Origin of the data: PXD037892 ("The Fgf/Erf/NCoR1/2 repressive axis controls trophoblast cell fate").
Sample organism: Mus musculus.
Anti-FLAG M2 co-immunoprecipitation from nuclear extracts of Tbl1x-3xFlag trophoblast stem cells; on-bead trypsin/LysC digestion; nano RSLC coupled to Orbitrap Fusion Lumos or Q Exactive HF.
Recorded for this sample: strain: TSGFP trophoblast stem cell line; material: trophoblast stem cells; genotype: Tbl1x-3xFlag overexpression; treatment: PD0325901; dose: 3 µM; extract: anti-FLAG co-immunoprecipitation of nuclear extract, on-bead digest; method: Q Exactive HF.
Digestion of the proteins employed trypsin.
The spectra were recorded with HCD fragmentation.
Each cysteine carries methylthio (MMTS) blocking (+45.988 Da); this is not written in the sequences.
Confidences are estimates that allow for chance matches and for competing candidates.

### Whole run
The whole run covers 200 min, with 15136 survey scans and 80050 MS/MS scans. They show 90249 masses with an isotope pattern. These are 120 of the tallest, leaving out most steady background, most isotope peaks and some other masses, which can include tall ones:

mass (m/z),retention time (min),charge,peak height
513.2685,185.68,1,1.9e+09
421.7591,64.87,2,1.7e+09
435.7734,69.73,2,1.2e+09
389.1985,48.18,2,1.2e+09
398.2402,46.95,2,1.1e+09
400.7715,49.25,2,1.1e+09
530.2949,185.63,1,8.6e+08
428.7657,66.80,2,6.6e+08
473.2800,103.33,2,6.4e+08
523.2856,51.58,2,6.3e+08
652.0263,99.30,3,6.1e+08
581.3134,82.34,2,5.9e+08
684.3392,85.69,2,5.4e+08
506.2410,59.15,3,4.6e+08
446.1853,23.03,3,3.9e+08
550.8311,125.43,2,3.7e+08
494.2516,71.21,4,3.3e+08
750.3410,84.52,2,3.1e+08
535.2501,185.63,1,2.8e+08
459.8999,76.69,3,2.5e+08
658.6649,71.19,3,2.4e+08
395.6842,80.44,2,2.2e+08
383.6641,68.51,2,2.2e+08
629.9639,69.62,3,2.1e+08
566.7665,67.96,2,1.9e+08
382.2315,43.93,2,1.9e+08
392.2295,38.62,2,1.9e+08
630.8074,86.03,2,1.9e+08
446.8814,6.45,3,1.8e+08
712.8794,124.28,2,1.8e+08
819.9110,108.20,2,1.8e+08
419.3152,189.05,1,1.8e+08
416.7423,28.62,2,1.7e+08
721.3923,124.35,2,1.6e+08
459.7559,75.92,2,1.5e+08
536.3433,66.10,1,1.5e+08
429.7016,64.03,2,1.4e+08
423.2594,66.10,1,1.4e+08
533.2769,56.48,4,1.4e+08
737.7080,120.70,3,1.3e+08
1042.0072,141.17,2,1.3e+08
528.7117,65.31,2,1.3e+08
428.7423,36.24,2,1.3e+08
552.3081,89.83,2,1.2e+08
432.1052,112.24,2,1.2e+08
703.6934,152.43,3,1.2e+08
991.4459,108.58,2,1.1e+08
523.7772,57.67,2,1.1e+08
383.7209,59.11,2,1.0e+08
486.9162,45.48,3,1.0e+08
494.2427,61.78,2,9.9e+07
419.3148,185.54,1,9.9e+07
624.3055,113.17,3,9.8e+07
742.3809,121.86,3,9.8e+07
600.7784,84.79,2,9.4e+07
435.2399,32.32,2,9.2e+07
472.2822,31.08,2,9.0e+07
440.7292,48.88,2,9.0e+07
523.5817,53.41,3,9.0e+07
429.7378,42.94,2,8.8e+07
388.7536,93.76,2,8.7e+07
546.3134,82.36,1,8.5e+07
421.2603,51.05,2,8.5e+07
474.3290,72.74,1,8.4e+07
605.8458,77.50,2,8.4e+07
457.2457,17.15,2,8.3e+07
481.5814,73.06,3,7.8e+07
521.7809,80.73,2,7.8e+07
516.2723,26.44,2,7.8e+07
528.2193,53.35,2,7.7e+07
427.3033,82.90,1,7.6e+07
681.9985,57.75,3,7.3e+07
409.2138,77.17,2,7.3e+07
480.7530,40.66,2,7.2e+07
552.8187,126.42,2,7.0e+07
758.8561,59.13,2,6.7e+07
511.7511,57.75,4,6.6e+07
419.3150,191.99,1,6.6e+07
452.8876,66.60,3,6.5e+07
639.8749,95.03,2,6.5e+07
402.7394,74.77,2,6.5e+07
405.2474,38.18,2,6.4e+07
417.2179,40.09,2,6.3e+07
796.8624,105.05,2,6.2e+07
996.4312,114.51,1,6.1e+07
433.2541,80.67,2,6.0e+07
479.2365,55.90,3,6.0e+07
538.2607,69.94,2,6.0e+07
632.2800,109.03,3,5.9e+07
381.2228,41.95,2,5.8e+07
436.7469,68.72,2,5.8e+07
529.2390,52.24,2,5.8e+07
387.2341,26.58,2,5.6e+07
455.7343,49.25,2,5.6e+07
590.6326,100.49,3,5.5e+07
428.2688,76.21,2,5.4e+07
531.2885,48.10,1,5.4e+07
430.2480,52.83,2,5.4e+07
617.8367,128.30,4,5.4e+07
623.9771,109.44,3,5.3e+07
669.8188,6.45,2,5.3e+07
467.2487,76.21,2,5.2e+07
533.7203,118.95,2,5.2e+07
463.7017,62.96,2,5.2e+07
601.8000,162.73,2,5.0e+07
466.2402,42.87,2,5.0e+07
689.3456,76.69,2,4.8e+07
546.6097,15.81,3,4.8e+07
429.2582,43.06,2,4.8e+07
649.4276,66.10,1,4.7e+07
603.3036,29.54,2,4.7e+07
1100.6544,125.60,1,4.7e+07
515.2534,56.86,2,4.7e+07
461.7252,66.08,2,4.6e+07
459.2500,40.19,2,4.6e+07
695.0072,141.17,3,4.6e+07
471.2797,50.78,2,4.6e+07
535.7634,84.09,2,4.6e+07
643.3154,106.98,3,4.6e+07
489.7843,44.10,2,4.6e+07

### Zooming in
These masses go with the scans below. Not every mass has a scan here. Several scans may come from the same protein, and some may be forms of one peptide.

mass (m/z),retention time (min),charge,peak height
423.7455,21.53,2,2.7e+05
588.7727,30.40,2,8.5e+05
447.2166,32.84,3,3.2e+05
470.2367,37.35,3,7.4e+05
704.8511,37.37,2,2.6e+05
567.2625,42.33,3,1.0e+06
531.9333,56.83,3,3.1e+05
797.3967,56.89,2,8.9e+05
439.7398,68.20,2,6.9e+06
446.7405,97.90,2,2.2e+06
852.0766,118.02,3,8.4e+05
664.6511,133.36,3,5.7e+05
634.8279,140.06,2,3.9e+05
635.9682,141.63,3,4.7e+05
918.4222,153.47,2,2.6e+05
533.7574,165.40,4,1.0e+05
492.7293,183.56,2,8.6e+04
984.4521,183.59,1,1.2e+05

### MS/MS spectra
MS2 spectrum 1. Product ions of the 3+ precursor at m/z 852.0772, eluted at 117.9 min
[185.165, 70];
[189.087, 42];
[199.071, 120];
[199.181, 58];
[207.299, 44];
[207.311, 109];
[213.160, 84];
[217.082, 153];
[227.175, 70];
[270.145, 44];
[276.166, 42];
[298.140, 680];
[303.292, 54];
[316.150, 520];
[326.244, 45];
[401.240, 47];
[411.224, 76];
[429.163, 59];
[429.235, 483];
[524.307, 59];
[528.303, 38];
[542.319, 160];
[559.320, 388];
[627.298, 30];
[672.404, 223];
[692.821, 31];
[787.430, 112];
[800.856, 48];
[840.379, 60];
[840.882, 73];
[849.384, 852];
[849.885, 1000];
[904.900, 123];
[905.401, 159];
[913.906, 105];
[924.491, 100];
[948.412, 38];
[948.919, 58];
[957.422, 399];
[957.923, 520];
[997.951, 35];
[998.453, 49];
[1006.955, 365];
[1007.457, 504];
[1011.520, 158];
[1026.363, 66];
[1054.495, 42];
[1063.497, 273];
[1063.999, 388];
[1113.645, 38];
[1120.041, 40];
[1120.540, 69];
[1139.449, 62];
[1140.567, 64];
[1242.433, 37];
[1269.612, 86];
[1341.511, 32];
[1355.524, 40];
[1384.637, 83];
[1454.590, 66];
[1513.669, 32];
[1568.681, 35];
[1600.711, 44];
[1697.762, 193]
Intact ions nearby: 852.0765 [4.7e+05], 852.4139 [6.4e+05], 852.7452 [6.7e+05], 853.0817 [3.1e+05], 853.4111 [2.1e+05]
What each peak is: 276.17 (y2); 559.32 (y5); 672.40 (y6); 787.43 (y7); 924.49 (y8); 1011.52 (y9); 1140.57 (y10); 1269.61 (y11); 1384.64 (y12); 692.82 (y12^2); 1513.67 (y13); 1600.71 (y14); 800.86 (y14^2); 1697.76 (y15); 849.38 (y15^2); 913.91 (y16^2); 957.42 (y17^2); 1006.96 (y18^2); 1063.50 (y19^2); 1120.04 (y20^2); 217.08 (b2); 316.15 (b3); 429.24 (b4); 542.32 (b5); 998.45 (b18^2); 840.38 (y15-H2O^2); 904.90 (y16-H2O^2); 948.41 (y17-H2O^2); 997.95 (y18-H2O^2); 1054.50 (y19-H2O^2); 199.07 (b2-H2O); 298.14 (b3-H2O); 411.22 (b4-H2O); 524.31 (b5-H2O); 189.09 (a2); 401.24 (a4); 185.17 (int(VI-CO)); 199.18 (int(II-CO)); 213.16 (int(VI)); 227.18 (int(II)); 326.24 (int(VII)); 429.16 (int(PSED)); 840.88 (y15-H2O^2 13C); 849.89 (y15^2 13C); 905.40 (y16-H2O^2 13C); 948.92 (y17-H2O^2 13C); 957.92 (y17^2 13C); 1007.46 (y18^2 13C); 1064.00 (y19^2 13C); 1120.54 (y20^2 13C)
Best hit: DTVIIVSEPSEDEESHDLPSVTR [99%]
From: SWI/SNF-related matrix-associated actin-dependent regulator of chromatin subfamily A containing DEAD/H box 1 (Smarcad1, Q04692)

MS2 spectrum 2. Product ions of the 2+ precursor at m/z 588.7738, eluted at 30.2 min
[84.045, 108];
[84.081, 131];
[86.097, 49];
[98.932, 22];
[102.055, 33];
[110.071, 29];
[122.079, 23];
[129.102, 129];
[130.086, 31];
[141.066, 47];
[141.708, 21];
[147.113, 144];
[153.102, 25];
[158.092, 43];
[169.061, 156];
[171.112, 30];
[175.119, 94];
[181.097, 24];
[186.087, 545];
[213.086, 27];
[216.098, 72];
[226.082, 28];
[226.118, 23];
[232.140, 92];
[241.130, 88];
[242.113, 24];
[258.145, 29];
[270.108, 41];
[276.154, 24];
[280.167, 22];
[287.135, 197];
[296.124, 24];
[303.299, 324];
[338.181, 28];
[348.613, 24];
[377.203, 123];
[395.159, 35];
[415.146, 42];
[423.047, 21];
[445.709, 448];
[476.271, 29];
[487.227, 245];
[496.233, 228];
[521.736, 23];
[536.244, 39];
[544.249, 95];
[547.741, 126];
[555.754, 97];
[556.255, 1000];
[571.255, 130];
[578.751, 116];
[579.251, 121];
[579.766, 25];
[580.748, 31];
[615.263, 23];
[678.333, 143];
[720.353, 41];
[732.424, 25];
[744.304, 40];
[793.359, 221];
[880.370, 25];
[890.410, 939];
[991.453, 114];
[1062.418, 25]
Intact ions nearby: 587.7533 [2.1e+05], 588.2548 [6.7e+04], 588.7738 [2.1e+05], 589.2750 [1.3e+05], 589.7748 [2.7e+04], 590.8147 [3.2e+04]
What each peak is: 147.11 (y1); 276.15 (y2); 377.20 (y3); 476.27 (y4); 678.33 (y6); 793.36 (y7); 890.41 (y8); 445.71 (y8^2); 991.45 (y9); 496.23 (y9^2); 186.09 (b2); 287.14 (b3); 129.10 (y1-H2O); 130.09 (y1-NH3); 258.15 (y2-H2O); 487.23 (y9-H2O^2); 544.25 (y10-H2O^2); 169.06 (b2-NH3); 270.11 (b3-NH3); 158.09 (a2); 579.77 (parent-H2O^2); 213.09 (int(PD)); 216.10 (int(NT)); 415.15 (int(PDSD)); 615.26 (int(PDSDVT)); 84.05 (Imm-E-H2O); 84.08 (Imm-K-NH3); 102.06 (Imm-E)
Best hit: ANTPDSDVTEK [99%]
From: SWI/SNF-related matrix-associated actin-dependent regulator of chromatin subfamily A containing DEAD/H box 1 (Smarcad1, Q04692)

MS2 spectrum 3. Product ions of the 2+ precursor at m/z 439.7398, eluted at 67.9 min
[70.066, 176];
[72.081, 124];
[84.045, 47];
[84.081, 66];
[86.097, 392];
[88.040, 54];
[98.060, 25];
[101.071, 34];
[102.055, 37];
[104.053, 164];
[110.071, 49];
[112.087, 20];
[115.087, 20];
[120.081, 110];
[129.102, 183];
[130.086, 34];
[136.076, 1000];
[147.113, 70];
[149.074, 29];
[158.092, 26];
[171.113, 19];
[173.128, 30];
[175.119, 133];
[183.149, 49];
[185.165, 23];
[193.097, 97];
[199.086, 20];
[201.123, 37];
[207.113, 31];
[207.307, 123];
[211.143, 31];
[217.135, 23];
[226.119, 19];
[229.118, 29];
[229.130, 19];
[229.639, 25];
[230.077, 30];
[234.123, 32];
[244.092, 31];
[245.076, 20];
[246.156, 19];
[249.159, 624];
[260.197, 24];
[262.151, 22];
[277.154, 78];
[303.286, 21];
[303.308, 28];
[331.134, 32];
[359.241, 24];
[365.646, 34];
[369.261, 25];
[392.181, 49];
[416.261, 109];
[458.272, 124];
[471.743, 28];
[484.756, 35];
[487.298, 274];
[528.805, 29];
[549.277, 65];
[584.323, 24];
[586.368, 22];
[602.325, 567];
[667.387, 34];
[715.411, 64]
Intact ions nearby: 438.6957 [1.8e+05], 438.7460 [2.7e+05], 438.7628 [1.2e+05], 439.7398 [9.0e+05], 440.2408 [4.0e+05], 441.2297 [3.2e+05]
What each peak is: 175.12 (y1); 246.16 (y2); 359.24 (y3); 416.26 (y4); 487.30 (y5); 602.33 (y6); 715.41 (y7); 277.15 (b2); 392.18 (b3); 158.09 (y1-NH3); 229.13 (y2-NH3); 249.16 (a2); 171.11 (int(GL)); 201.12 (int(LD-CO)); 229.12 (int(LD)); 244.09 (int(DAG)); 86.10 (Imm-L/I); 88.04 (Imm-D); 112.09 (Imm-R-NH3); 136.08 (Imm-Y)
Best hit: YLDAGLAR [99%]
From: Large ribosomal subunit protein uL18 (Rpl5, P47962)

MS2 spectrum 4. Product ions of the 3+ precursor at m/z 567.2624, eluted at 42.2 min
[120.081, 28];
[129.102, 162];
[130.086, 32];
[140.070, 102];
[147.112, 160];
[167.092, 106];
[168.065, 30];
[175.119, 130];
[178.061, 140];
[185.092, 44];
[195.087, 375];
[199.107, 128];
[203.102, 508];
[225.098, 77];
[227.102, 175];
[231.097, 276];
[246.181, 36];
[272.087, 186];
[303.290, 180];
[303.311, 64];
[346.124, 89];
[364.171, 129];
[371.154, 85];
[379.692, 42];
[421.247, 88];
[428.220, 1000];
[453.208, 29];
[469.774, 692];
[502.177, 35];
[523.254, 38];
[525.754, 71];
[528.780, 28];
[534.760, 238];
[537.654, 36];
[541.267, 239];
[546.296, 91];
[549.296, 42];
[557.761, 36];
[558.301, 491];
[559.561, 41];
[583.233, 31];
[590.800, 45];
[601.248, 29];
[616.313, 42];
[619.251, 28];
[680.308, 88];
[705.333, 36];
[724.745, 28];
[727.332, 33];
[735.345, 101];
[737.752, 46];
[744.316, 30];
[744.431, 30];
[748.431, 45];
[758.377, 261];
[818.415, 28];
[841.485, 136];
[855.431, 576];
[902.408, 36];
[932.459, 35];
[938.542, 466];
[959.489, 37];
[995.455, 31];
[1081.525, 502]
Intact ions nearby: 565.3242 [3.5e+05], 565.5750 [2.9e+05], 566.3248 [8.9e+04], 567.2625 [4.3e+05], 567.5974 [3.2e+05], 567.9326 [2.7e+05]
What each peak is: 147.11 (y1); 546.30 (y4); 758.38 (y6); 379.69 (y6^2); 855.43 (y7); 428.22 (y7^2); 1081.53 (y9); 541.27 (y9^2); 590.80 (y10^2); 735.35 (y13^2); 231.10 (b2); 346.12 (b3); 619.25 (b6); 129.10 (y1-H2O); 130.09 (y1-NH3); 502.18 (b5-H2O); 601.25 (b6-H2O); 203.10 (a2); 199.11 (int(PE-CO)); 227.10 (int(PE))
Best hit: TEDSSVPEPPDNERK [99%]
From: SWI/SNF-related matrix-associated actin-dependent regulator of chromatin subfamily A containing DEAD/H box 1 (Smarcad1, Q04692)

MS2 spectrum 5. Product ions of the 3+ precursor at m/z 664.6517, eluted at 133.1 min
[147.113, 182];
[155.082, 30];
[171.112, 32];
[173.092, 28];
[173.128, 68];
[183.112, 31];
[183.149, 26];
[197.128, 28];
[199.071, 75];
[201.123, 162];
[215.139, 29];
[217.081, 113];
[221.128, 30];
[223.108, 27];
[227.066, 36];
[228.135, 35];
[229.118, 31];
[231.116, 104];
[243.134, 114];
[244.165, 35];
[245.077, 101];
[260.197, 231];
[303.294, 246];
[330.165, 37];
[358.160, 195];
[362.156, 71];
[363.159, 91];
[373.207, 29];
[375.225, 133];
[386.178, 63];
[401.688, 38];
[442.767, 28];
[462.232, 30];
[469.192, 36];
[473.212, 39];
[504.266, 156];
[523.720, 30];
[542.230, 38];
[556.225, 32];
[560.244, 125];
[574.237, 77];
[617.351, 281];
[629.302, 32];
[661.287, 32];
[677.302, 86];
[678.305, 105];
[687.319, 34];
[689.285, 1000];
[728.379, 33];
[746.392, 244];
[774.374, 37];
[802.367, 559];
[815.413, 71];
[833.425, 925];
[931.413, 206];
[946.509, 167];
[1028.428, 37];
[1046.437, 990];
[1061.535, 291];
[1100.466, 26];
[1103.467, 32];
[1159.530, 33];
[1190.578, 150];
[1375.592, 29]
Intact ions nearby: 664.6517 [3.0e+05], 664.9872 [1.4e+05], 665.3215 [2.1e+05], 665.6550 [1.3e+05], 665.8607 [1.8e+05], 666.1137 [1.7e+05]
What each peak is: 147.11 (y1); 260.20 (y2); 375.23 (y3); 504.27 (y4); 617.35 (y5); 746.39 (y6); 833.43 (y7); 946.51 (y8); 1061.54 (y9); 1190.58 (y10); 386.18 (b3); 473.21 (b4); 560.24 (b5); 689.29 (b6); 802.37 (b7); 401.69 (b7^2); 931.41 (b8); 1046.44 (b9); 523.72 (b9^2); 1159.53 (b10); 1375.59 (b12); 728.38 (y6-H2O); 815.41 (y7-H2O); 542.23 (b5-H2O); 1028.43 (b9-H2O); 661.29 (a6); 774.37 (a7); 173.13 (int(LS-CO)); 183.11 (int(LS-H2O)); 199.07 (int(SE-H2O)); 201.12 (int(LS)); 215.14 (int(EL-CO)); 217.08 (int(SE)); 227.07 (int(ED-H2O)); 229.12 (int(DL)); 243.13 (int(EL)); 245.08 (int(ED)); 330.17 (int(SEL)); 358.16 (int(LED))
Best hit: RNDSSELEDLSELEDLK [99%]
From: SWI/SNF-related matrix-associated actin-dependent regulator of chromatin subfamily A containing DEAD/H box 1 (Smarcad1, Q04692)

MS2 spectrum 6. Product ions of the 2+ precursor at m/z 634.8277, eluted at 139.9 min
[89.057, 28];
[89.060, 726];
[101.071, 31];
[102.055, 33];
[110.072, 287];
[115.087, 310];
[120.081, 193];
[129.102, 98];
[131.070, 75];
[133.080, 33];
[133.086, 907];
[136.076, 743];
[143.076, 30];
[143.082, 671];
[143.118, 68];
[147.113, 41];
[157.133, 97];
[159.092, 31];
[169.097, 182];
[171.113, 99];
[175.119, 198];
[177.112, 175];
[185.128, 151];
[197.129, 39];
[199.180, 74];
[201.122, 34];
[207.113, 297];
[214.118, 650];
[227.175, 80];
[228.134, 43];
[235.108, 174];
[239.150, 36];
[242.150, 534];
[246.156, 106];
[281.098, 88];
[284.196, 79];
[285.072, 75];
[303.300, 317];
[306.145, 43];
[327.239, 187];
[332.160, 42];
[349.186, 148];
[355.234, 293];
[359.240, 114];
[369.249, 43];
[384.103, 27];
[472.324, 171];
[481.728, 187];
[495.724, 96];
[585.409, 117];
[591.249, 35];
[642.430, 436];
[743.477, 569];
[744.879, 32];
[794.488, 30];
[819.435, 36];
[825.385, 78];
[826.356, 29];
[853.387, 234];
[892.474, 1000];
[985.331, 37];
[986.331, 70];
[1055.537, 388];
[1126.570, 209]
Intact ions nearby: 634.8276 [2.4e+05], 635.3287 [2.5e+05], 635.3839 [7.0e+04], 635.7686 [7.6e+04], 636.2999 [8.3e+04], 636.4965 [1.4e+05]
What each peak is: 175.12 (y1); 246.16 (y2); 359.24 (y3); 472.32 (y4); 585.41 (y5); 642.43 (y6); 743.48 (y7); 892.47 (y8); 1055.54 (y9); 1126.57 (y10); 143.08 (b2); 214.12 (b3); 115.09 (a2); 143.12 (int(GL-CO)); 157.13 (int(LA-CO)); 171.11 (int(GL)); 185.13 (int(LA)); 199.18 (int(LL-CO)); 207.11 (int(AY-CO)); 227.18 (int(LL)); 235.11 (int(AY)); 284.20 (int(GLL)); 306.15 (int(AAY)); 384.10 (int(AYC)); 136.08 (Imm-Y)
Best hit: AAAYCTGLLLAR [99%]
From: Large ribosomal subunit protein uL18 (Rpl5, P47962)

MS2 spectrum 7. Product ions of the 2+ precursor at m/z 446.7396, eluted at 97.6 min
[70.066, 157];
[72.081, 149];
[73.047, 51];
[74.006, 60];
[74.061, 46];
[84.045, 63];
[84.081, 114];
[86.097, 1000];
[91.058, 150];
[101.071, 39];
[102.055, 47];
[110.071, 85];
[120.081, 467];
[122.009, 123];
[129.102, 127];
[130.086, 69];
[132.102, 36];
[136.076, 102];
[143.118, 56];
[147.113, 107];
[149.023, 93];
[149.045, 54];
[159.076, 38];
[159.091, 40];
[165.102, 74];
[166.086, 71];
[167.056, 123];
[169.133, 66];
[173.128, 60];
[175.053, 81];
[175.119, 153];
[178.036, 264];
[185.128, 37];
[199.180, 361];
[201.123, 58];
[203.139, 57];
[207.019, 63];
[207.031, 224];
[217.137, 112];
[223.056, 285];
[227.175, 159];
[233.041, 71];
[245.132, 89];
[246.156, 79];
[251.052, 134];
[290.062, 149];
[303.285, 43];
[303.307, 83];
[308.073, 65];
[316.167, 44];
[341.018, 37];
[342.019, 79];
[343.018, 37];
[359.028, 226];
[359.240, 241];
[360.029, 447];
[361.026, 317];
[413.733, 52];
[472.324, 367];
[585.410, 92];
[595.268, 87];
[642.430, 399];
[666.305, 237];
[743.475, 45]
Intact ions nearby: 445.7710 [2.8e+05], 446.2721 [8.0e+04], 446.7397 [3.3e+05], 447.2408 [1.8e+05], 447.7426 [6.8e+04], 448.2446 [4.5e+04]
Relative to scan 6, the neutral mass is about 376.18 Da lighter. Shared peaks include scan 6's y1, y2, y3, y4, y5, y6 and y7.
What each peak is: 175.12 (y1); 246.16 (y2); 359.24 (y3); 472.32 (y4); 585.41 (y5); 642.43 (y6); 743.48 (y7); 251.05 (b2); 308.07 (b3); 233.04 (b2-H2O); 290.06 (b3-H2O); 122.01 (a1); 223.06 (a2); 74.06 (Imm-T); 86.10 (Imm-L/I)
Best hit: CTGLLLAR [99%]
From: Large ribosomal subunit protein uL18 (Rpl5, P47962)

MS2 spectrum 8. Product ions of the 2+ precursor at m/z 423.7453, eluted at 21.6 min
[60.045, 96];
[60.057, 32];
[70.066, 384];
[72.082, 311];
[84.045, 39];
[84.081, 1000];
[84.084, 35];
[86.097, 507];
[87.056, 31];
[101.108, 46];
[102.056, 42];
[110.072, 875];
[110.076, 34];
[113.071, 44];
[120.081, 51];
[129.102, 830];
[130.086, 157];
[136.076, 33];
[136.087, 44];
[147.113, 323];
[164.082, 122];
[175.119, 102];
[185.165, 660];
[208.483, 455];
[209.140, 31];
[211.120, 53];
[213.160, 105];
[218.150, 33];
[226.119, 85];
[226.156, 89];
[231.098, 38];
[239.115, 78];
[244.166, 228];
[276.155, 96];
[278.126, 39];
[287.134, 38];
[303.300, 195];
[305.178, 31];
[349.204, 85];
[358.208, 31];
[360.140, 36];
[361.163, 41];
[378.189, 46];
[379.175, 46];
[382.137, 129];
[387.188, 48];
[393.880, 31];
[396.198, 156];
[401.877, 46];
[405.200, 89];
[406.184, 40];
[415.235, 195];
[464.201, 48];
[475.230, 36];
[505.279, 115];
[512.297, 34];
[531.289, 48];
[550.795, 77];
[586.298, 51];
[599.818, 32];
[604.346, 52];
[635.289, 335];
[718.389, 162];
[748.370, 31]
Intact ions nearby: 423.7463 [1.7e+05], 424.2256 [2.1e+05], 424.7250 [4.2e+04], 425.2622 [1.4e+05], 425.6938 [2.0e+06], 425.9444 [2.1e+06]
What each peak is: 147.11 (y1); 244.17 (y2); 358.21 (y3); 505.28 (y4); 604.35 (y5); 718.39 (y6); 129.10 (y1-H2O); 130.09 (y1-NH3); 226.16 (y2-H2O); 226.12 (b2-NH3); 586.30 (b5-NH3); 101.11 (a1); 415.24 (parent-NH3^2); 475.23 (int(NVFN)); 70.07 (Imm-P); 72.08 (Imm-V); 84.08 (Imm-K-NH3); 87.06 (Imm-N); 120.08 (Imm-F)
Best hit: KNVFNPK [99%]
From: SWI/SNF-related matrix-associated actin-dependent regulator of chromatin subfamily A containing DEAD/H box 1 (Smarcad1, Q04692)

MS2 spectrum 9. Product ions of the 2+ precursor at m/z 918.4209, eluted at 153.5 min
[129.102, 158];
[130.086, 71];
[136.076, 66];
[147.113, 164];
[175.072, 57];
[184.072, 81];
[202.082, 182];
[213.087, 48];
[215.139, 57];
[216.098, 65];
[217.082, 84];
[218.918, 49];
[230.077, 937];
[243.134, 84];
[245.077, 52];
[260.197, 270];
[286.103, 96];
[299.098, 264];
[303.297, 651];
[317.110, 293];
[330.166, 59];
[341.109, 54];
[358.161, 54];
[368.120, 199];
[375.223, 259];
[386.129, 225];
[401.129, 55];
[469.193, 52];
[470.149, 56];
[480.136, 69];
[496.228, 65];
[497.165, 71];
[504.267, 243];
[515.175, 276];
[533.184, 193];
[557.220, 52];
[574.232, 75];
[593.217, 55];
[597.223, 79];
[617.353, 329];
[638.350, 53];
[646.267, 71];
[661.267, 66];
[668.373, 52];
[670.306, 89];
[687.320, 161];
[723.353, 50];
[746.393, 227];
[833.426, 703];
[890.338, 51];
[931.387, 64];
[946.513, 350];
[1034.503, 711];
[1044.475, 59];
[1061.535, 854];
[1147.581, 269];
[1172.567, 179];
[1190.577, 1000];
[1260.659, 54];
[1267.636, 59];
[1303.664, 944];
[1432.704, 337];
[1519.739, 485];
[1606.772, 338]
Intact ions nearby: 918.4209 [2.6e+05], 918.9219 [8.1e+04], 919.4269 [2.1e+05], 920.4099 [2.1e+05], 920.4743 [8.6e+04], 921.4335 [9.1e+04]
Against scan 5, the neutral mass is about 156.11 Da lighter. Recurring here: that scan's y3, y4, y5, y6, y7, y8, y9 and y10. Shifted by that mass: scan 5's b3 to 230.08 (b2 here), b4 to 317.11 (b3 here), b6 to 533.18 (b5 here), b7 to 646.27 (b6 here), b9 to 890.34 (b8 here).
What each peak is: 147.11 (y1); 260.20 (y2); 375.22 (y3); 504.27 (y4); 617.35 (y5); 746.39 (y6); 833.43 (y7); 946.51 (y8); 1061.54 (y9); 1190.58 (y10); 1303.66 (y11); 1432.70 (y12); 1519.74 (y13); 1606.77 (y14); 230.08 (b2); 317.11 (b3); 533.18 (b5); 646.27 (b6); 890.34 (b8); 129.10 (y1-H2O); 130.09 (y1-NH3); 1172.57 (y10-H2O); 299.10 (b3-H2O); 386.13 (b4-H2O); 515.18 (b5-H2O); 202.08 (a2); 175.07 (int(SS)); 215.14 (int(EL-CO)); 217.08 (int(SE)); 243.13 (int(EL)); 245.08 (int(ED)); 330.17 (int(SEL)); 358.16 (int(LED))
Best hit: NDSSELEDLSELEDLK [99%]
From: SWI/SNF-related matrix-associated actin-dependent regulator of chromatin subfamily A containing DEAD/H box 1 (Smarcad1, Q04692)

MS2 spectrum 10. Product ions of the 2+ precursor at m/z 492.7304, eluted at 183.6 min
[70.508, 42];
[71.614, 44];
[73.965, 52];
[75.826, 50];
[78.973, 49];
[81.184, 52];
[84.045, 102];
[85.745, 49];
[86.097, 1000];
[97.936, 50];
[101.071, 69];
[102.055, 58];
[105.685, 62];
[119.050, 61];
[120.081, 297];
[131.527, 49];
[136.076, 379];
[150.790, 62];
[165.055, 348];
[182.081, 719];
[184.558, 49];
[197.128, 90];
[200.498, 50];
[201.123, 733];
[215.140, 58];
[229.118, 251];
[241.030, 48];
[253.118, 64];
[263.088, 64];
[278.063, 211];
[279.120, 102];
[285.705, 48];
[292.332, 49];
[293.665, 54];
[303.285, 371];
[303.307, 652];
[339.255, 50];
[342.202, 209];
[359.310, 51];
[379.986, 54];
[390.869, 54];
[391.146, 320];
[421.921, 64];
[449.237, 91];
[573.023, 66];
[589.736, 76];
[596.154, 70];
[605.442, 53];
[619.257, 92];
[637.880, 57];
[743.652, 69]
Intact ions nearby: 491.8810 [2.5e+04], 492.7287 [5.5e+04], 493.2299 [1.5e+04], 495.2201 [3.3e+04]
What each peak is: 182.08 (y1); 253.12 (y2); 229.12 (b2); 342.20 (b3); 619.26 (b5); 201.12 (a2); 263.09 (int(IC)); 278.06 (int(CQ)); 391.15 (int(ICQ)); 84.05 (Imm-Q-NH3); 86.10 (Imm-L/I); 101.07 (Imm-Q); 136.08 (Imm-Y)
Best hit: DIICQIAY [98%]
From: Large ribosomal subunit protein uL18 (Rpl5, P47962)

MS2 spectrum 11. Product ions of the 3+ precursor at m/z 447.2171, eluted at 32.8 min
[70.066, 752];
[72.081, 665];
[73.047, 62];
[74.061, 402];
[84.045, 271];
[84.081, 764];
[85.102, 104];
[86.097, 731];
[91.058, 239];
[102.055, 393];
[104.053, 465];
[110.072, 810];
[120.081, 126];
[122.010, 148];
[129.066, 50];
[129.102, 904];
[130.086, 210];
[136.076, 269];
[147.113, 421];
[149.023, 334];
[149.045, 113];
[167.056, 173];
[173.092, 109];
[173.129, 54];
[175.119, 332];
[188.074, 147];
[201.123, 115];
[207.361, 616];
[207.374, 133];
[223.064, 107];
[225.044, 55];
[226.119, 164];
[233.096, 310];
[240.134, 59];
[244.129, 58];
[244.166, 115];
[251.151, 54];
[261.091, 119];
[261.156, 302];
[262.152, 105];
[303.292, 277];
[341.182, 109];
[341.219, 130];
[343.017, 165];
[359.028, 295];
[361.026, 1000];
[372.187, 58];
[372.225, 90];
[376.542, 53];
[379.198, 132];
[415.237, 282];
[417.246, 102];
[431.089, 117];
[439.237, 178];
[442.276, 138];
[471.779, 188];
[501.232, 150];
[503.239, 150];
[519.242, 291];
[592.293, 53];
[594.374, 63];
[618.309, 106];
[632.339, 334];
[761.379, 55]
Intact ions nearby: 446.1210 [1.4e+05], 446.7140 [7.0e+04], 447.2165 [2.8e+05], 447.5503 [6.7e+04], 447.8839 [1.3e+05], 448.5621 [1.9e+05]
What each peak is: 147.11 (y1); 74.06 (y1^2); 261.16 (y2); 519.24 (y4); 618.31 (y5); 129.10 (y1-H2O); 130.09 (y1-NH3); 244.13 (y2-NH3); 372.19 (y3-H2O); 501.23 (y4-H2O); 240.13 (b2-H2O); 102.06 (a1); 72.08 (Imm-V); 84.05 (Imm-E-H2O); 84.08 (Imm-K-NH3); 136.08 (Imm-Y)
Best hit: EKYEATVEENK [80%]; anything else [20%]
From: c-Myc-binding protein (Mycbp, Q9EQS3), if the peptide is right

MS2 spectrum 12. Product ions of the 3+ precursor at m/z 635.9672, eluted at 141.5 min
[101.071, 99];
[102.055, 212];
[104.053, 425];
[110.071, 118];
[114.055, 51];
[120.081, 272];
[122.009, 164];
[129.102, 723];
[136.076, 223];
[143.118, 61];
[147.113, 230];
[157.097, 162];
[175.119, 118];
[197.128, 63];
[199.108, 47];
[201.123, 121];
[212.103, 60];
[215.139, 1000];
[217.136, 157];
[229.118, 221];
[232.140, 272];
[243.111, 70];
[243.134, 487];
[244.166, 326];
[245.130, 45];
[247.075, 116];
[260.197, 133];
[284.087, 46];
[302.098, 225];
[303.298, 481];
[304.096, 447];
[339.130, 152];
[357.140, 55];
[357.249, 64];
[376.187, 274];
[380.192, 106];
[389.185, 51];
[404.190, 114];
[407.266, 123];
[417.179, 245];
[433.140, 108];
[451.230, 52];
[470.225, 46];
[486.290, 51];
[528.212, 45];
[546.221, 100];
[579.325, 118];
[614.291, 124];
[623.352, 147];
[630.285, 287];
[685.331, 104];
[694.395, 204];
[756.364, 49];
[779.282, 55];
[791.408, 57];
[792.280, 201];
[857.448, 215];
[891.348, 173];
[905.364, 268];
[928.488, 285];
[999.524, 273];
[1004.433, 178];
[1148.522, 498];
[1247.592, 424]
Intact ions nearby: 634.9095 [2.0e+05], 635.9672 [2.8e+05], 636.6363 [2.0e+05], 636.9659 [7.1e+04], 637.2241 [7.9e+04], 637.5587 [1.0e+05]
What each peak is: 147.11 (y1); 244.17 (y2); 357.25 (y3); 486.29 (y4); 623.35 (y5); 694.40 (y6); 857.45 (y7); 928.49 (y8); 999.52 (y9); 1148.52 (y10); 1247.59 (y11); 243.13 (b2); 546.22 (b5); 129.10 (y1-H2O); 528.21 (b5-H2O); 215.14 (a2); 217.14 (int(MI-CO)); 245.13 (int(MI)); 247.08 (int(DM)); 284.09 (int(EGD-H2O)); 302.10 (int(EGD)); 304.10 (int(GDM)); 380.19 (int(HEL)); 417.18 (int(GDMI)); 433.14 (int(EGDM)); 451.23 (int(AHEL)); 102.06 (Imm-E); 104.05 (Imm-M); 110.07 (Imm-H); 136.08 (Imm-Y)
Best hit: IEGDMIVCAAYAHELPK [99%]
From: Large ribosomal subunit protein uL18 (Rpl5, P47962)

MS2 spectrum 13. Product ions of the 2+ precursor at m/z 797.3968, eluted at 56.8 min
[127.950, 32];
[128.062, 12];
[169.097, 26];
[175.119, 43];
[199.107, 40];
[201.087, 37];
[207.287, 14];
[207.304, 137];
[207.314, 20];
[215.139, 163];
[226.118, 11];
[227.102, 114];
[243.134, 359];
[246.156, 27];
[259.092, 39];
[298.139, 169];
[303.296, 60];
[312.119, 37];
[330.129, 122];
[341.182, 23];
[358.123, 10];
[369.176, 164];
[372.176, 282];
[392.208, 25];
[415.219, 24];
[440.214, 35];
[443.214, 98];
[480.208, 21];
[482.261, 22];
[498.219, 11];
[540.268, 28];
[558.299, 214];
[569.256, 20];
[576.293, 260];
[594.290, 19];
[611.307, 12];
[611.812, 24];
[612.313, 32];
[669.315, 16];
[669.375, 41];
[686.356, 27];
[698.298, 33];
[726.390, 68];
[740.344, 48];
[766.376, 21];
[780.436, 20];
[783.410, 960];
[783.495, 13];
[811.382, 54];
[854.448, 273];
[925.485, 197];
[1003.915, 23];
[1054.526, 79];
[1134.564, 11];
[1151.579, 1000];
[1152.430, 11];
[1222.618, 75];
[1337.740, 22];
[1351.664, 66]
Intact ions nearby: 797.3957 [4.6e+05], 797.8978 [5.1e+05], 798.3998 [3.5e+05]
What each peak is: 175.12 (y1); 246.16 (y2); 558.30 (y5); 686.36 (y6); 783.41 (y7); 392.21 (y7^2); 854.45 (y8); 925.49 (y9); 1054.53 (y10); 1151.58 (y11); 576.29 (y11^2); 1222.62 (y12); 611.81 (y12^2); 1351.66 (y13); 243.13 (b2); 372.18 (b3); 443.21 (b4); 540.27 (b5); 669.32 (b6); 740.34 (b7); 811.38 (b8); 766.38 (y7-NH3); 215.14 (a2); 415.22 (a4); 169.10 (int(AP)); 199.11 (int(PE-CO)); 201.09 (int(EA)); 226.12 (int(PQ)); 227.10 (int(PE)); 259.09 (int(EE)); 298.14 (int(EAP)); 312.12 (int(EEA-H2O)); 330.13 (int(EEA)); 369.18 (int(APEA)); 594.29 (int(PEAAPQ)); 612.31 (y12^2 13C)
Best hit: IEEAPEAAPQPSQAR [99%]
From: SWI/SNF-related matrix-associated actin-dependent regulator of chromatin subfamily A containing DEAD/H box 1 (Smarcad1, Q04692)

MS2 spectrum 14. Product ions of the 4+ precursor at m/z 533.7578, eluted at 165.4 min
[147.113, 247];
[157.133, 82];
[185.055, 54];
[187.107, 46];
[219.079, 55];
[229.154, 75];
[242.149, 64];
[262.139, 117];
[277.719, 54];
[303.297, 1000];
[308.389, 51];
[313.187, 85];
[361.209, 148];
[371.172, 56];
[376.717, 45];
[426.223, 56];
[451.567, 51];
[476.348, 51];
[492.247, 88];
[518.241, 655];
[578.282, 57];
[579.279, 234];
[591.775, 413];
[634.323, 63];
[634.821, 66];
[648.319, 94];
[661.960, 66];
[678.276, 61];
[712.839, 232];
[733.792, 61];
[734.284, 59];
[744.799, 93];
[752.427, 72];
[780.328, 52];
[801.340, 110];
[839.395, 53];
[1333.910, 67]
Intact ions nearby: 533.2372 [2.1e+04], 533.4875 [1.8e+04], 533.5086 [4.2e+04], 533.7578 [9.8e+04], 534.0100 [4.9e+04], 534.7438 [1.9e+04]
What each peak is: nothing assigned
Best hit: unknown

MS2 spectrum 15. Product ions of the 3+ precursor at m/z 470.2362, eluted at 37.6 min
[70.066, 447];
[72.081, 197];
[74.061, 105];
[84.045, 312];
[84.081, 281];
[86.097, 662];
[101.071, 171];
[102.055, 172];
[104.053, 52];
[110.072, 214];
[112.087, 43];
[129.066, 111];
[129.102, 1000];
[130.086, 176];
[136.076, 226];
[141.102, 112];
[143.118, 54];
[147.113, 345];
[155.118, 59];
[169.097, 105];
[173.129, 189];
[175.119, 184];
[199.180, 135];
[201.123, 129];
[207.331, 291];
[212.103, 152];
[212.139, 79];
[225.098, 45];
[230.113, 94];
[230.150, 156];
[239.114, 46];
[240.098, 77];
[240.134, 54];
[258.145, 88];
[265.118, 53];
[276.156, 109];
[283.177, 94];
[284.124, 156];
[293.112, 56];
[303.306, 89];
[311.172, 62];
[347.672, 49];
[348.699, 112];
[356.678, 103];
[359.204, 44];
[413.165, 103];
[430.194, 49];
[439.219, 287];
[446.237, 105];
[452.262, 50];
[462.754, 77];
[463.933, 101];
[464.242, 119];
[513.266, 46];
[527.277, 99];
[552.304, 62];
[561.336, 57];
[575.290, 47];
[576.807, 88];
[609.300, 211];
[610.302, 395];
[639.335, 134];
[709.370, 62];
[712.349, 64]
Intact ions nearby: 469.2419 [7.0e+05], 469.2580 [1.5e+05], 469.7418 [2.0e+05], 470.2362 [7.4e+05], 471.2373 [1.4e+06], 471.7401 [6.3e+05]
What each peak is: 147.11 (y1); 74.06 (y1^2); 276.16 (y2); 439.22 (y3); 552.30 (y4); 639.34 (y5); 230.15 (b2); 513.27 (b5); 129.10 (y1-H2O); 130.09 (y1-NH3); 258.15 (y2-H2O); 212.14 (b2-H2O); 284.12 (int(PAD)); 413.17 (int(PADE)); 70.07 (Imm-P); 84.05 (Imm-E-H2O); 84.08 (Imm-K-NH3); 86.10 (Imm-L/I); 101.07 (Imm-Q); 102.06 (Imm-E); 136.08 (Imm-Y)
Best hit: TKPADEQSIYEK [99%]
From: SWI/SNF-related matrix-associated actin-dependent regulator of chromatin subfamily A containing DEAD/H box 1 (Smarcad1, Q04692)

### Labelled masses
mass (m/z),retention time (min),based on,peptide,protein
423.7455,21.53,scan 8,KNVFNPK,Smarcad1
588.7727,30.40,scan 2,ANTPDSDVTEK,Smarcad1
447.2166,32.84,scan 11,EKYEATVEENK (uncertain),"Mycbp, if the peptide is right"
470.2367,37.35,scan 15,TKPADEQSIYEK,Smarcad1
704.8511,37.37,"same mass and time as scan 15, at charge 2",TKPADEQSIYEK,Smarcad1
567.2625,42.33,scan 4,TEDSSVPEPPDNERK,Smarcad1
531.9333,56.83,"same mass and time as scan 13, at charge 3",IEEAPEAAPQPSQAR,Smarcad1
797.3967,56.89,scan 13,IEEAPEAAPQPSQAR,Smarcad1
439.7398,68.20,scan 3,YLDAGLAR,Rpl5
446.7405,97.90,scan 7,CTGLLLAR,Rpl5
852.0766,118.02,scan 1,DTVIIVSEPSEDEESHDLPSVTR,Smarcad1
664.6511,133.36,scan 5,RNDSSELEDLSELEDLK,Smarcad1
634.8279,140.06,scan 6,AAAYCTGLLLAR,Rpl5
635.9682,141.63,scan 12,IEGDMIVCAAYAHELPK,Rpl5
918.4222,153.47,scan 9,NDSSELEDLSELEDLK,Smarcad1
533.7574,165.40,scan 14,unlabelled,-
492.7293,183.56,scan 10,DIICQIAY,Rpl5
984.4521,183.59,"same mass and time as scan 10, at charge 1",DIICQIAY,Rpl5

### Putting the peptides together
- Scans 1, 2, 4, 5, 8, 9, 13 and 15: 8 peptides of SWI/SNF-related matrix-associated actin-dependent regulator of chromatin subfamily A containing DEAD/H box 1 (Smarcad1, Q04692). These scans cover residues 17-31, 52-77, 118-157, 341-347 and 689-700 of its 1021 residues.
- Scans 3, 6, 7, 10 and 12: 5 peptides of Large ribosomal subunit protein uL18 (Rpl5, P47962). These scans cover residues 59-66, 69-85, 96-107 and 145-152 of its 297 residues.